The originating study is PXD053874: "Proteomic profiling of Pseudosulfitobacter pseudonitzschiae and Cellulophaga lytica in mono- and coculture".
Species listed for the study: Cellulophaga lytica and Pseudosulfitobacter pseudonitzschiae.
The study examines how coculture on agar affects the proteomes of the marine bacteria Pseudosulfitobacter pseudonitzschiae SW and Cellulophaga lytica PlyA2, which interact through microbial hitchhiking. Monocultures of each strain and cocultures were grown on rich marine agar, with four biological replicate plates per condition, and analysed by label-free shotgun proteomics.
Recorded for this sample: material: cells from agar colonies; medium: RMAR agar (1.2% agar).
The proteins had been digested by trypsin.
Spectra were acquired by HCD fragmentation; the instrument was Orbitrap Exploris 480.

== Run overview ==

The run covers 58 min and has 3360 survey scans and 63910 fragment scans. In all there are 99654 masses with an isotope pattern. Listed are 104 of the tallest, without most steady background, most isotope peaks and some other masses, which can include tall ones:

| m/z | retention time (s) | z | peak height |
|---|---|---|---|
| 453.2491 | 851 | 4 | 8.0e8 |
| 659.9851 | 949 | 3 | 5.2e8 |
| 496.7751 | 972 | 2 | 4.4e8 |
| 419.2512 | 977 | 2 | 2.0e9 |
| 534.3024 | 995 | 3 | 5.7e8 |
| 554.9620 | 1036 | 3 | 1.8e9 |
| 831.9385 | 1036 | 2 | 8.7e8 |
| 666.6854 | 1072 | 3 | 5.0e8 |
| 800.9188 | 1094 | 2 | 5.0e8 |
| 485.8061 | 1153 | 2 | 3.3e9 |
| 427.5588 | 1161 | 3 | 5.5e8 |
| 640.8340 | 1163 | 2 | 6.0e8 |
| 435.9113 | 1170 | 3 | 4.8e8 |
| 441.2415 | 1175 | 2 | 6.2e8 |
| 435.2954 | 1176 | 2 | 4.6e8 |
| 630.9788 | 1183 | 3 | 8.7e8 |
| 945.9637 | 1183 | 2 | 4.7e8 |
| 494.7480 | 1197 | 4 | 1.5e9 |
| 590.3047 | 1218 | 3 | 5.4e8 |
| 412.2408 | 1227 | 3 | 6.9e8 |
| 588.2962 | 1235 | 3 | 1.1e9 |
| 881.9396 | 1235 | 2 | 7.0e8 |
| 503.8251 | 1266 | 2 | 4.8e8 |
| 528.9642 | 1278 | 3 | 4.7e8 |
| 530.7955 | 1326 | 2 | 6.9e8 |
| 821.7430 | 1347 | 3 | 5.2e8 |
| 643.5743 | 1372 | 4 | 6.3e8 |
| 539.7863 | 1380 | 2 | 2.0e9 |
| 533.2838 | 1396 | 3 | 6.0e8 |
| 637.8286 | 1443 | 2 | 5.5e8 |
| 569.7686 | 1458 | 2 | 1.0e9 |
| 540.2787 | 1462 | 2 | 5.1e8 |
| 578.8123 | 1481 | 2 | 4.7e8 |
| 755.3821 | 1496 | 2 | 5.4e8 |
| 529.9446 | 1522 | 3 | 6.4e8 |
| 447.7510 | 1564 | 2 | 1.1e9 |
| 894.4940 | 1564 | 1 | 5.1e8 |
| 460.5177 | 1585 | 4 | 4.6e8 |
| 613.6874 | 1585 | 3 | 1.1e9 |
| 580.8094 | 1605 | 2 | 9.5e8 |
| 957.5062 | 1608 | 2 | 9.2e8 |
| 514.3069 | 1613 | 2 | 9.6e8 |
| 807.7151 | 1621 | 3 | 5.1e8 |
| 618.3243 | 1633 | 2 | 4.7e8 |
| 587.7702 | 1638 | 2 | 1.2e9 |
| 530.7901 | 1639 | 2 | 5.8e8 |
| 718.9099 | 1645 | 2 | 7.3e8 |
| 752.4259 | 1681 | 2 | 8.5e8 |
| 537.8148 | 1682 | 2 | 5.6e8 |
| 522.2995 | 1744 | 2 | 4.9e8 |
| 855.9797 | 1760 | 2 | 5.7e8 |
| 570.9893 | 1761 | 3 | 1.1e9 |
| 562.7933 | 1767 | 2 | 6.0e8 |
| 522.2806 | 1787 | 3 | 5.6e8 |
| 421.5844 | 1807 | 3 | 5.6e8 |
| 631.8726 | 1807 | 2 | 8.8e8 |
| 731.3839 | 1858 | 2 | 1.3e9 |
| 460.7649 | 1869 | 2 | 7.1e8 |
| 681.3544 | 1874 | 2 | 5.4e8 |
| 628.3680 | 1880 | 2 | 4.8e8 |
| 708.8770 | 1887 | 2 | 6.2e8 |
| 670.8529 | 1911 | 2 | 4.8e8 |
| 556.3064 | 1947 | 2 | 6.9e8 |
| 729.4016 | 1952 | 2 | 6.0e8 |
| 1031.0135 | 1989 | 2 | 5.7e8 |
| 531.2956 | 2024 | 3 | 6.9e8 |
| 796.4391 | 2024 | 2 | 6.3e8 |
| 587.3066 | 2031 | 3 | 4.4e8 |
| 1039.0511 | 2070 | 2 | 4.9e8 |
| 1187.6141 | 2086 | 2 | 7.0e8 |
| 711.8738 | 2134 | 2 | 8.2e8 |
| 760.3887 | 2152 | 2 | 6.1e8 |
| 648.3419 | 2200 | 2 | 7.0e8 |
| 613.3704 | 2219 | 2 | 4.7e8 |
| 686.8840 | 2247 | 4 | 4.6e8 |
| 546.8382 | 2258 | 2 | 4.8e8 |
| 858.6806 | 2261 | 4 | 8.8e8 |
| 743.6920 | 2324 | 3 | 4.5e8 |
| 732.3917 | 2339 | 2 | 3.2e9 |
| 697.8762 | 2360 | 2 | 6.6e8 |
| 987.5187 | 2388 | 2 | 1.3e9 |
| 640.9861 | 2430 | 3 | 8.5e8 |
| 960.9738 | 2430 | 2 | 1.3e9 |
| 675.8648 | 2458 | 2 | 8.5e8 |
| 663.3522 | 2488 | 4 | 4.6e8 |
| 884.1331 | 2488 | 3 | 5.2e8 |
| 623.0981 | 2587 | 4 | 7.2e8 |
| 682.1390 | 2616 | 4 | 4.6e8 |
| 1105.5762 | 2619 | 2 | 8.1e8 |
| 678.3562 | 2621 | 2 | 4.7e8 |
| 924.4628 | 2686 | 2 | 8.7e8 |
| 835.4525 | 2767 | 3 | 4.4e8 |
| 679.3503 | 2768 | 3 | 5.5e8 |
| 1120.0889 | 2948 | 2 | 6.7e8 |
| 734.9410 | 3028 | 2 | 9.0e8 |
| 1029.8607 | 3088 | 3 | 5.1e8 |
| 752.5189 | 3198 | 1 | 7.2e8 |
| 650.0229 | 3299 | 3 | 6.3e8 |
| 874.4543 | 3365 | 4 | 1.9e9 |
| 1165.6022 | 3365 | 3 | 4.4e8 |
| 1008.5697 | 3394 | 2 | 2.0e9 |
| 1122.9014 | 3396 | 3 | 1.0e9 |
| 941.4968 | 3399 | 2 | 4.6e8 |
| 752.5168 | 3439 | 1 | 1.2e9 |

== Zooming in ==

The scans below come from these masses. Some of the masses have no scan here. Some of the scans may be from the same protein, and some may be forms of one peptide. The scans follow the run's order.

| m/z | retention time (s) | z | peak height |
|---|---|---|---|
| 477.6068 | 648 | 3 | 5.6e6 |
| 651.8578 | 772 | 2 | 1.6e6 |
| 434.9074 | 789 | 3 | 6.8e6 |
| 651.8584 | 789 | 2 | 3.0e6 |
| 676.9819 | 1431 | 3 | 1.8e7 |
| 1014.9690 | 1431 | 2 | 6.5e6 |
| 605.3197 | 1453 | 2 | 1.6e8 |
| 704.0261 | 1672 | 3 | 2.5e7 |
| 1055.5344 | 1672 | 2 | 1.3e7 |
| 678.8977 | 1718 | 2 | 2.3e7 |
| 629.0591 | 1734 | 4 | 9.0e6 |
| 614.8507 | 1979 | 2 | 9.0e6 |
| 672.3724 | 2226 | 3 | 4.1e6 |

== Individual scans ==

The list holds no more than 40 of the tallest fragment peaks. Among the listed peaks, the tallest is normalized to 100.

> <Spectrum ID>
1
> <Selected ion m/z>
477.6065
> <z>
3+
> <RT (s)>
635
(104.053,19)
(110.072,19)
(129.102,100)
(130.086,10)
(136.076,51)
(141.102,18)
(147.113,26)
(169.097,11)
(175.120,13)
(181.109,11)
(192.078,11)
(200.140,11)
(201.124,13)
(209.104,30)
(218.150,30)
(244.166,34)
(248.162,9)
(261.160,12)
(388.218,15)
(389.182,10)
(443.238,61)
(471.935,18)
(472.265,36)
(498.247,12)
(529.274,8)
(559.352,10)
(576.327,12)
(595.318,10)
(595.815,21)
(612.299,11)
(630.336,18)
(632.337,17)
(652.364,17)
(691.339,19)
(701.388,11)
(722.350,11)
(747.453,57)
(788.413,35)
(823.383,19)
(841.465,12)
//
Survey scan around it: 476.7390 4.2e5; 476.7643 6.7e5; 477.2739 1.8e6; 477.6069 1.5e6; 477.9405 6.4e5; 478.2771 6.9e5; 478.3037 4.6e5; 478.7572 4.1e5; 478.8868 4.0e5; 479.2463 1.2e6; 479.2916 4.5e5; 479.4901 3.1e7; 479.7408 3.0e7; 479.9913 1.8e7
Fragment assignments:
mz,ion
147.113,y1
244.166,y2
632.337,y5
595.318,y11^2
129.102,y1-18
130.086,y1-17
141.102,b3-18^2
471.935,p-17^3
389.182,int PYQ
136.076,Imm-Y
Candidate: KIGGESVKPYQPK (80%); or none of these (20%)
From: Cytochrome c domain-containing protein (Celly_0453, F0R9G6), if the peptide is right

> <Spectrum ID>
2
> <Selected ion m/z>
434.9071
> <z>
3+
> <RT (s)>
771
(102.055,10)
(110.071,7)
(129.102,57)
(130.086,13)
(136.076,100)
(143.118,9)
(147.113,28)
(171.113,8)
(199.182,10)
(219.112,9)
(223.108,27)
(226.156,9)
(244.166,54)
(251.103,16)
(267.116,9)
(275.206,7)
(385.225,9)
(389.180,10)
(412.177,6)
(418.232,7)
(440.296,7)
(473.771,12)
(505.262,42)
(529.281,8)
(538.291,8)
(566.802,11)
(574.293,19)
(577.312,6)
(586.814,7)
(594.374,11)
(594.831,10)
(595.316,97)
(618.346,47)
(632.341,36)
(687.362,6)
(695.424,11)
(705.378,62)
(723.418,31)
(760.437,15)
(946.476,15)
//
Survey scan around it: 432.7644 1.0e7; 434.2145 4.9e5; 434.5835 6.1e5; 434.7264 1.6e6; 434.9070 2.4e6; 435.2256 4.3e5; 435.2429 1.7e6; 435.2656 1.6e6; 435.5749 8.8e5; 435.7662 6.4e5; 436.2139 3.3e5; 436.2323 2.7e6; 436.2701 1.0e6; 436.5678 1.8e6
Fragment assignments:
mz,ion
147.113,y1
244.166,y2
632.341,y5
760.437,y6
473.771,y8^2
538.291,y9^2
566.802,y10^2
595.316,y11^2
171.113,b2
129.102,y1-18
130.086,y1-17
226.156,y2-18
529.281,y9-18^2
143.118,a2
389.180,int PYQ
102.055,Imm-E
136.076,Imm-Y
Candidate: IGGESVKPYQPK (99%)
From: Cytochrome c domain-containing protein (Celly_0453, F0R9G6)

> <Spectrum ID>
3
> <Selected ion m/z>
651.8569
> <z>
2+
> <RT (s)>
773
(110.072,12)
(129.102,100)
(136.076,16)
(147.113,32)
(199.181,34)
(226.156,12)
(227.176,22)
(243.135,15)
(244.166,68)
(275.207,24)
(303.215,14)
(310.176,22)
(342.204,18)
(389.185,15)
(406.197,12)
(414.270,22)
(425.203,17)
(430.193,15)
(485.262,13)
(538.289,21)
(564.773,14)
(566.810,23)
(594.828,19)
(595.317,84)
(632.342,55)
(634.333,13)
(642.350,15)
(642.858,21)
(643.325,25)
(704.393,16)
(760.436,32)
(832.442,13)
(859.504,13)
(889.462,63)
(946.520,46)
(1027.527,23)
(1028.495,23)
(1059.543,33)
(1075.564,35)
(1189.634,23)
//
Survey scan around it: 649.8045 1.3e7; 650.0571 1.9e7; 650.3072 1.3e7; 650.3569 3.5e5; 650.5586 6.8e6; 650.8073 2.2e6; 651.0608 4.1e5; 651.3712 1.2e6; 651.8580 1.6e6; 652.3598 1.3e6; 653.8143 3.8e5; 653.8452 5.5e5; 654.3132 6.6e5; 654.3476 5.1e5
The same neutral mass as scan 2, in a different charge state and at about the same time. Shared peaks include that scan's y1, y2, y5, y6, y9^2, y10^2 and y11^2.
Fragment assignments:
mz,ion
147.113,y1
244.166,y2
632.342,y5
760.436,y6
859.504,y7
946.520,y8
1075.564,y9
538.289,y9^2
566.810,y10^2
1189.634,y11
595.317,y11^2
1059.543,b10
129.102,y1-18
226.156,y2-18
642.858,p-18^2
389.185,int PYQ
136.076,Imm-Y
Candidate: IGGESVKPYQPK (99%)
From: Cytochrome c domain-containing protein (Celly_0453, F0R9G6)

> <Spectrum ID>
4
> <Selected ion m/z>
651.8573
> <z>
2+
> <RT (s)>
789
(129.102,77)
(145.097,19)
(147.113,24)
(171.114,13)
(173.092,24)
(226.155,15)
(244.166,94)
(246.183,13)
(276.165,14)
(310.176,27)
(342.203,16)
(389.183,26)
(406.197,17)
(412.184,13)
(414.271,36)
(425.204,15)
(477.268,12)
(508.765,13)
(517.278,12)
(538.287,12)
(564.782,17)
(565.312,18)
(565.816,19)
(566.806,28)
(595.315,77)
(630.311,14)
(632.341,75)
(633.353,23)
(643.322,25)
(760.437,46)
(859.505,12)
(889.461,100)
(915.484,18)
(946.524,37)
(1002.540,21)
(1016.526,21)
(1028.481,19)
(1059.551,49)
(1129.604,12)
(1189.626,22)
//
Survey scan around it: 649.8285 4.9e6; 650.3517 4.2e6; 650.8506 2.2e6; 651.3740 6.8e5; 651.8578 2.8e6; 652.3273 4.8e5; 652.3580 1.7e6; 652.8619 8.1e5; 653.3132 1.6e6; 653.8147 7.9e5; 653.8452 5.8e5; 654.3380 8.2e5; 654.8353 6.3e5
The same neutral mass as scan 2, at another charge and at about the same time. The peaks in common include that scan's b2, y1, y2, y5, y6, y9^2, y10^2 and y11^2.
Fragment assignments:
mz,ion
147.113,y1
244.166,y2
632.341,y5
760.437,y6
859.505,y7
538.287,y9^2
566.806,y10^2
1189.626,y11
595.315,y11^2
171.114,b2
1059.551,b10
129.102,y1-18
226.155,y2-18
517.278,y4-18
389.183,int PYQ
Candidate: IGGESVKPYQPK (99%)
From: Cytochrome c domain-containing protein (Celly_0453, F0R9G6)

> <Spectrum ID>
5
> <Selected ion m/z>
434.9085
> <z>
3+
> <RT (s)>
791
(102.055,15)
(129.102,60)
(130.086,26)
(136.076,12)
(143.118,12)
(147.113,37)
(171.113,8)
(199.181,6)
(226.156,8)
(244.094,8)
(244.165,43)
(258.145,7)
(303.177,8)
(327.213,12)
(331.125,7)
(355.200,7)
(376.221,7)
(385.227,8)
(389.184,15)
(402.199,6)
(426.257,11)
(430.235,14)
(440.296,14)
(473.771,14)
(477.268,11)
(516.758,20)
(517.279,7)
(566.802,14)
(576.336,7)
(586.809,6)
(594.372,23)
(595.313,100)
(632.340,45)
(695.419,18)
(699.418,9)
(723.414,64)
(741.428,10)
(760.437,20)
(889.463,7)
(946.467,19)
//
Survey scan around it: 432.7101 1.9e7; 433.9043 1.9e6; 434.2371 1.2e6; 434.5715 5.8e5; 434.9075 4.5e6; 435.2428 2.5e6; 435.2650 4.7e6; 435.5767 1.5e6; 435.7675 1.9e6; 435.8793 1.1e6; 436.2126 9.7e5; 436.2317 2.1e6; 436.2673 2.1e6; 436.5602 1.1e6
The same neutral mass as scan 4, in a different charge state and at about the same time. Recurring here: scan 4's b2, y1, y2, y5, y6, y10^2 and y11^2.
Fragment assignments:
mz,ion
147.113,y1
244.165,y2
632.340,y5
760.437,y6
473.771,y8^2
566.802,y10^2
595.313,y11^2
171.113,b2
129.102,y1-18
130.086,y1-17
226.156,y2-18
355.200,y3-17
517.279,y4-18
143.118,a2
244.094,int GGE
331.125,int GGES
389.184,int PYQ
102.055,Imm-E
136.076,Imm-Y
Candidate: IGGESVKPYQPK (99%)
From: Cytochrome c domain-containing protein (Celly_0453, F0R9G6)
Looks chimeric with: AVRIPGEK, charge 2, m/z 435.26; its peaks: b3 327.213, b4 440.296, b6 594.372, y6 699.418, b7 723.414

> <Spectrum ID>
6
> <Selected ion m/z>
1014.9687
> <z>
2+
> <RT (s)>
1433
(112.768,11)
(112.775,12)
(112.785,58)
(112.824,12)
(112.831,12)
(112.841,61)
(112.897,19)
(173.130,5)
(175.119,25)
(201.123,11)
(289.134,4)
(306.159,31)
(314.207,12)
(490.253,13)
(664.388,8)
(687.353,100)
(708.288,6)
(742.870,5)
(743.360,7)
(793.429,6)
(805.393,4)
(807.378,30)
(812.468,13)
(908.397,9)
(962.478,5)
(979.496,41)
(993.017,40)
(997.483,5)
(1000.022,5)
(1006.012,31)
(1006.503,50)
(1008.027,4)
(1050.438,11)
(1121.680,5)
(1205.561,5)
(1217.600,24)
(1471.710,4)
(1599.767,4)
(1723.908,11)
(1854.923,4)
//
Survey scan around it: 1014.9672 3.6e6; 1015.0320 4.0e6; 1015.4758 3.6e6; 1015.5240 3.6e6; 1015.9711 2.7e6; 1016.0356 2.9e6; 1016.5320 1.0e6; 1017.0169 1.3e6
Fragment assignments:
mz,ion
175.119,y1
664.388,y5
793.429,y6
979.496,y8
490.253,y8^2
742.870,y12^2
807.378,y13^2
908.397,y15^2
708.288,b6
1050.438,b9
962.478,y8-17
1205.561,y10-17
Candidate: VNSDEYVQDGEEGLYRR (99%)
From: Cytochrome c domain-containing protein (Celly_0453, F0R9G6)
Looks chimeric with: TVLVQDRPVLGGNASSEMR, charge 2, m/z 1015.03; its peaks: b2 201.123, y2 306.159, b3 314.207, b7 812.468, y12 1217.600, b17 1723.908

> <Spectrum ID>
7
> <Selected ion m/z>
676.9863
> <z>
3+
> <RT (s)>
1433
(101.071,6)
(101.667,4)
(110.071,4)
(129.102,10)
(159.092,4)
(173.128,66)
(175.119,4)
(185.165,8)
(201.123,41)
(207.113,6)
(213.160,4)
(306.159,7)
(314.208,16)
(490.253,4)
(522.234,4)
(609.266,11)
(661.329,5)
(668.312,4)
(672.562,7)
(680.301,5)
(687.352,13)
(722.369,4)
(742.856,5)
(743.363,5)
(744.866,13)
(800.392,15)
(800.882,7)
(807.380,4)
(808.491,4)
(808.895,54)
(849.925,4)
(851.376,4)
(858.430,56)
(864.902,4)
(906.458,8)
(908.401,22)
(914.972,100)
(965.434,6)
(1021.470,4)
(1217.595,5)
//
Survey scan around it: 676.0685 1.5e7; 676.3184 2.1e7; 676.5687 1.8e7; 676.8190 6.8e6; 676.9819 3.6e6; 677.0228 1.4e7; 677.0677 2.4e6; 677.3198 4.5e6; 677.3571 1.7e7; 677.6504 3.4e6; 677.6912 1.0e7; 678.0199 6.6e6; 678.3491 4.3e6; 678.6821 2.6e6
The same neutral mass as scan 6, at another charge and at about the same time. Recurring here: that scan's y1, y8^2, y12^2, y13^2 and y15^2.
Fragment assignments:
mz,ion
175.119,y1
490.253,y8^2
661.329,y11^2
742.856,y12^2
807.380,y13^2
864.902,y14^2
908.401,y15^2
965.434,y16^2
101.071,Imm-Q
743.363,y12^2+i
Candidate: VNSDEYVQDGEEGLYRR (90%)
From: Cytochrome c domain-containing protein (Celly_0453, F0R9G6)
Looks chimeric with: TVLVQDRPVLGGNASSEMR, charge 3, m/z 677.02; its peaks: b2 201.123, y2 306.159, b3 314.208, y4 522.234, y5 609.266, y6 680.301, y10 1021.470, y12 1217.595

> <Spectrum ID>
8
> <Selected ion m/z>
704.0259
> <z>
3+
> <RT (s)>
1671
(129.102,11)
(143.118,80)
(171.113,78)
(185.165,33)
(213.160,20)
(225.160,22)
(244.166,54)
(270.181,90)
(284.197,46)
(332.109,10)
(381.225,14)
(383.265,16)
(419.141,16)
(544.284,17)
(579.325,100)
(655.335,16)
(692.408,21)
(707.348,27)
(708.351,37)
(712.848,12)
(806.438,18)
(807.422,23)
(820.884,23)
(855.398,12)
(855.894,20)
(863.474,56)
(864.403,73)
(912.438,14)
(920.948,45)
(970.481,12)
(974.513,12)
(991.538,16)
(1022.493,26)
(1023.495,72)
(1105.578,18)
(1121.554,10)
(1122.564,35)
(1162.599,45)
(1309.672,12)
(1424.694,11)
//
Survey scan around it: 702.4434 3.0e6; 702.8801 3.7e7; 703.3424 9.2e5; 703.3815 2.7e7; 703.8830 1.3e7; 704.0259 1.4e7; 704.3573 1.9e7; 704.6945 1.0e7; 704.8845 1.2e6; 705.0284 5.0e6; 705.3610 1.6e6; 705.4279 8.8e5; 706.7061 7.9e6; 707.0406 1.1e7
Fragment assignments:
mz,ion
244.166,y2
381.225,y3
579.325,y5
692.408,y6
863.474,y8
991.538,y9
1105.578,y10
1162.599,y11
1309.672,y12
655.335,y12^2
1424.694,y13
712.848,y13^2
820.884,y15^2
864.403,y16^2
920.948,y17^2
970.481,y18^2
171.113,b2
270.181,b3
383.265,b4
129.102,y1-18
974.513,y9-17
544.284,y10-18^2
855.398,y16-18^2
855.894,y16-17^2
912.438,y17-17^2
143.118,a2
185.165,int LV-28
213.160,int LV
332.109,int SED
419.141,int SSED
Candidate: GLVLSSEDFGNQGNLPTHPK (99%)
From: Cytochrome c domain-containing protein (Celly_0453, F0R9G6)
Looks chimeric with: GIIVTDVYSANPR, charge 2, m/z 702.88; its peaks: b3 284.197, y6 707.348, y9 1022.493, y10 1121.554

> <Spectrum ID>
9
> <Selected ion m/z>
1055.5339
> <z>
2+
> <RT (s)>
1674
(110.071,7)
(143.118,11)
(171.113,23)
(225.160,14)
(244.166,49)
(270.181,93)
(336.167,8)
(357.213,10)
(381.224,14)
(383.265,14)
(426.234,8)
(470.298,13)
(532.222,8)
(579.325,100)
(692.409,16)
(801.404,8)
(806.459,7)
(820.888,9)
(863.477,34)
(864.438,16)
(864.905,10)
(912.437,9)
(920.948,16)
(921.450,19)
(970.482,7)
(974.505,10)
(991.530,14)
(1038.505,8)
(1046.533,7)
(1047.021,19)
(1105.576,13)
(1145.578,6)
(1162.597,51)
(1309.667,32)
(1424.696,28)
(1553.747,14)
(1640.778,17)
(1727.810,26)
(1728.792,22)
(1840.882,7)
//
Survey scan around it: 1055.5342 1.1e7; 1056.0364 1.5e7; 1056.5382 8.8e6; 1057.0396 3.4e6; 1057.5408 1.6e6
The same neutral mass as scan 8, at another charge and at about the same time. Recurring here: scan 8's y9, y10, y11, y12, y13, y15^2, y17^2 and y18^2.
Fragment assignments:
mz,ion
244.166,y2
381.224,y3
579.325,y5
692.409,y6
806.459,y7
863.477,y8
991.530,y9
1105.576,y10
1162.597,y11
1309.667,y12
1424.696,y13
1553.747,y14
1640.778,y15
820.888,y15^2
1727.810,y16
1840.882,y17
920.948,y17^2
970.482,y18^2
171.113,b2
270.181,b3
383.265,b4
470.298,b5
801.404,b8
974.505,y9-17
1145.578,y11-17
912.437,y17-17^2
143.118,a2
1046.533,p-18^2
1047.021,p-17^2
336.167,int PTH
426.234,int NLPT
110.071,Imm-H
921.450,y17^2+i
Candidate: GLVLSSEDFGNQGNLPTHPK (99%)
From: Cytochrome c domain-containing protein (Celly_0453, F0R9G6)

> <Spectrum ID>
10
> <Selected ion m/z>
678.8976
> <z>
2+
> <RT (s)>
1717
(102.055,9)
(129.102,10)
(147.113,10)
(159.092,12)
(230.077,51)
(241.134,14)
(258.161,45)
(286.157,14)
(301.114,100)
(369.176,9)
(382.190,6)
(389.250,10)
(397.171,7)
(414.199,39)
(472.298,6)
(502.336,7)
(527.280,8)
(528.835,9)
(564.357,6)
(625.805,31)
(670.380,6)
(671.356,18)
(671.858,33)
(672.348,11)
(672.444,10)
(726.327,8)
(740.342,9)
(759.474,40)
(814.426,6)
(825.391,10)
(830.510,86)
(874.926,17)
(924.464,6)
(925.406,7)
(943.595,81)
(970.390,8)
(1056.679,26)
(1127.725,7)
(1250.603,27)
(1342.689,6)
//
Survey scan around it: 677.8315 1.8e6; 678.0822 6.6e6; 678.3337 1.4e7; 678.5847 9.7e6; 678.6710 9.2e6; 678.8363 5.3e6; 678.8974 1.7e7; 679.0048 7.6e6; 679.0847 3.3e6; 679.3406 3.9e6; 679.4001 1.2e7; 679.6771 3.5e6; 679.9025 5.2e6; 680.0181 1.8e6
Fragment assignments:
mz,ion
147.113,y1
389.250,y3
502.336,y4
672.444,y6
759.474,y7
830.510,y8
943.595,y9
472.298,y9^2
1056.679,y10
1127.725,y11
564.357,y11^2
230.077,b2
301.114,b3
414.199,b4
527.280,b5
129.102,y1-18
397.171,b4-17
670.380,p-17^2
Candidate: DNALLASGLLNKK (99%)
From: Cytochrome c domain-containing protein (Celly_0453, F0R9G6)

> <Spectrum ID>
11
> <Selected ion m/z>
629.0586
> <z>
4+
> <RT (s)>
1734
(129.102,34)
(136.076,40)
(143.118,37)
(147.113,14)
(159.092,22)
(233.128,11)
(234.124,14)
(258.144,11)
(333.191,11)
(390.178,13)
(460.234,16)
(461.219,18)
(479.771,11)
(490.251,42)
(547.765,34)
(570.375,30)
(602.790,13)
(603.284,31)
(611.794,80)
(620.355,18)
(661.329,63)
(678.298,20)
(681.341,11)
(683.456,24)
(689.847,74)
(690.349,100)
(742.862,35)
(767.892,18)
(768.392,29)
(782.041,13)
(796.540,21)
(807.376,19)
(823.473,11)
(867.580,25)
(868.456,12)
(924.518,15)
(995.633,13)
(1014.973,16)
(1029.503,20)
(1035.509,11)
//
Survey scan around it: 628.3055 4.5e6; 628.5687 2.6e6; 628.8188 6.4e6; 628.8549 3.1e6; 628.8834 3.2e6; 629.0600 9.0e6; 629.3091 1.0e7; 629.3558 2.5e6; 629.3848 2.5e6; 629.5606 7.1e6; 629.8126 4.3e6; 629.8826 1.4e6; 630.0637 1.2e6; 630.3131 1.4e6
Compared with scan 7, the neutral mass is about 484.27 Da heavier. The peaks in common include scan 7's y8^2, y11^2, y12^2 and y13^2.
Fragment assignments:
mz,ion
490.251,y8^2
547.765,y9^2
611.794,y10^2
661.329,y11^2
742.862,y12^2
807.376,y13^2
1014.973,y17^2
1029.503,b9
602.790,y10-18^2
603.284,y10-17^2
143.118,a2
136.076,Imm-Y
159.092,Imm-W
Candidate: GLWKVNSDEYVQDGEEGLYRR (90%)
From: Cytochrome c domain-containing protein (Celly_0453, F0R9G6)

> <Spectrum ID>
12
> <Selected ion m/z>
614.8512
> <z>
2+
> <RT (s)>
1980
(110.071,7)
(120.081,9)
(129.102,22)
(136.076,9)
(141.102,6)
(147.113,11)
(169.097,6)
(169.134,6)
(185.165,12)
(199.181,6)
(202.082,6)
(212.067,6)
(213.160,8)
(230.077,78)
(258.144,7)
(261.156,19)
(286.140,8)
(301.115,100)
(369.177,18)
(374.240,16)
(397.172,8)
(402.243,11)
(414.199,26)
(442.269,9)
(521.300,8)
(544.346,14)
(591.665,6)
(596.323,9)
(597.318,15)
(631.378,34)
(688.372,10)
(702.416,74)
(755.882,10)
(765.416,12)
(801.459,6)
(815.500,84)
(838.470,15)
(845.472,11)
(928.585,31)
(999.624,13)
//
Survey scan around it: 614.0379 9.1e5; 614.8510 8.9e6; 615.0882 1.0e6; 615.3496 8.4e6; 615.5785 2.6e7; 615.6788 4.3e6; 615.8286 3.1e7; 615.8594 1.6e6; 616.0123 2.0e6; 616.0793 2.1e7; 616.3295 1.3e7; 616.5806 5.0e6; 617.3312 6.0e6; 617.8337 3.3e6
Compared with scan 10, the neutral mass is about 128.09 Da lighter. The peaks in common include scan 10's b2, b3, b4 and y1. Shifted by that mass: that scan's y3 to 261.156 (y2 here), y4 to 374.240 (y3 here), y6 to 544.346 (y5 here), y7 to 631.378 (y6 here), y8 to 702.416 (y7 here).
Fragment assignments:
mz,ion
147.113,y1
261.156,y2
374.240,y3
544.346,y5
631.378,y6
702.416,y7
815.500,y8
928.585,y9
999.624,y10
230.077,b2
301.115,b3
414.199,b4
129.102,y1-18
212.067,b2-18
397.172,b4-17
202.082,a2
258.144,int SGL
Candidate: DNALLASGLLNK (99%)
From: Cytochrome c domain-containing protein (Celly_0453, F0R9G6)

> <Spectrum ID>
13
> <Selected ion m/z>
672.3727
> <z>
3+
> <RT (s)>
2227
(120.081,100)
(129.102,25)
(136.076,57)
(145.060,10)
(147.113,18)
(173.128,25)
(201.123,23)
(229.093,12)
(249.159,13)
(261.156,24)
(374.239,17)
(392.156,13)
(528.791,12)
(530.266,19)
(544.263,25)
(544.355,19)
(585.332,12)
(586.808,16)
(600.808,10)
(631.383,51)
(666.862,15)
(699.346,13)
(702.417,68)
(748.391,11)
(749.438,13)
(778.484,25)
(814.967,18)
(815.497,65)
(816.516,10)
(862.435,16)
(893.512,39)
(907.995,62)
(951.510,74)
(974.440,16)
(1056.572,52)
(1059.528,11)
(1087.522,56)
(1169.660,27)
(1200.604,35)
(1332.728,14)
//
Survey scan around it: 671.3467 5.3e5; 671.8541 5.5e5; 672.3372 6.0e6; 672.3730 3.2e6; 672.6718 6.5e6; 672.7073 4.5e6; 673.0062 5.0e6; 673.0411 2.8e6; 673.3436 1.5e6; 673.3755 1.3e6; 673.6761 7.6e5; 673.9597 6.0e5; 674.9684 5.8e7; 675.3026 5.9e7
Compared with scan 12, the neutral mass is about 786.41 Da heavier. Shared peaks include scan 12's y1, y2, y3, y6, y7 and y8. Moved by the same mass: scan 12's b3 to 1087.522 (b10 here), b4 to 1200.604 (b11 here).
Fragment assignments:
mz,ion
147.113,y1
261.156,y2
374.239,y3
631.383,y6
702.417,y7
815.497,y8
749.438,y14^2
814.967,y15^2
907.995,y17^2
951.510,y18^2
201.123,b2
1087.522,b10
544.263,b10^2
1200.604,b11
600.808,b11^2
129.102,y1-18
173.128,a2
1059.528,a10
Candidate: LSGEMLRDNALLASGLLNK (99%)
From: Cytochrome c domain-containing protein (Celly_0453, F0R9G6)
Looks chimeric with: SGFNNYYLYDFSGKLVK, charge 3, m/z 672.34; its peaks: b2 145.060, y7 778.484, y8 893.512, y9 1056.572, y10 1169.660, y11 1332.728

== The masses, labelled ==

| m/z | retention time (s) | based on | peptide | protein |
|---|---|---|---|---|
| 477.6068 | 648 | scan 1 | KIGGESVKPYQPK (uncertain) | Cytochrome c domain-containing protein (F0R9G6), if the peptide is right |
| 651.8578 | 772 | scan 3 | IGGESVKPYQPK | Cytochrome c domain-containing protein (F0R9G6) |
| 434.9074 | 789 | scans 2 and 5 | IGGESVKPYQPK | Cytochrome c domain-containing protein (F0R9G6) |
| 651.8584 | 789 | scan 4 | IGGESVKPYQPK | Cytochrome c domain-containing protein (F0R9G6) |
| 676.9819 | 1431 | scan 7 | VNSDEYVQDGEEGLYRR | Cytochrome c domain-containing protein (F0R9G6) |
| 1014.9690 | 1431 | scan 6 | VNSDEYVQDGEEGLYRR | Cytochrome c domain-containing protein (F0R9G6) |
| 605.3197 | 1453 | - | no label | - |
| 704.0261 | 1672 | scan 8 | GLVLSSEDFGNQGNLPTHPK | Cytochrome c domain-containing protein (F0R9G6) |
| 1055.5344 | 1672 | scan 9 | GLVLSSEDFGNQGNLPTHPK | Cytochrome c domain-containing protein (F0R9G6) |
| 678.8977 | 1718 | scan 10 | DNALLASGLLNKK | Cytochrome c domain-containing protein (F0R9G6) |
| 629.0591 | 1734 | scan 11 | GLWKVNSDEYVQDGEEGLYRR | Cytochrome c domain-containing protein (F0R9G6) |
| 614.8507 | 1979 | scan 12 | DNALLASGLLNK | Cytochrome c domain-containing protein (F0R9G6) |
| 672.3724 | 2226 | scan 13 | LSGEMLRDNALLASGLLNK | Cytochrome c domain-containing protein (F0R9G6) |

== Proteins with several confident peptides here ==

- Scans 2, 3, 4, 5, 6, 7, 8, 9, 10, 11, 12 and 13: 7 peptides of Cytochrome c domain-containing protein (Celly_0453, F0R9G6). These scans cover residues 809-828 and 885-937 of its 1084 residues. Scan 1 may belong here too.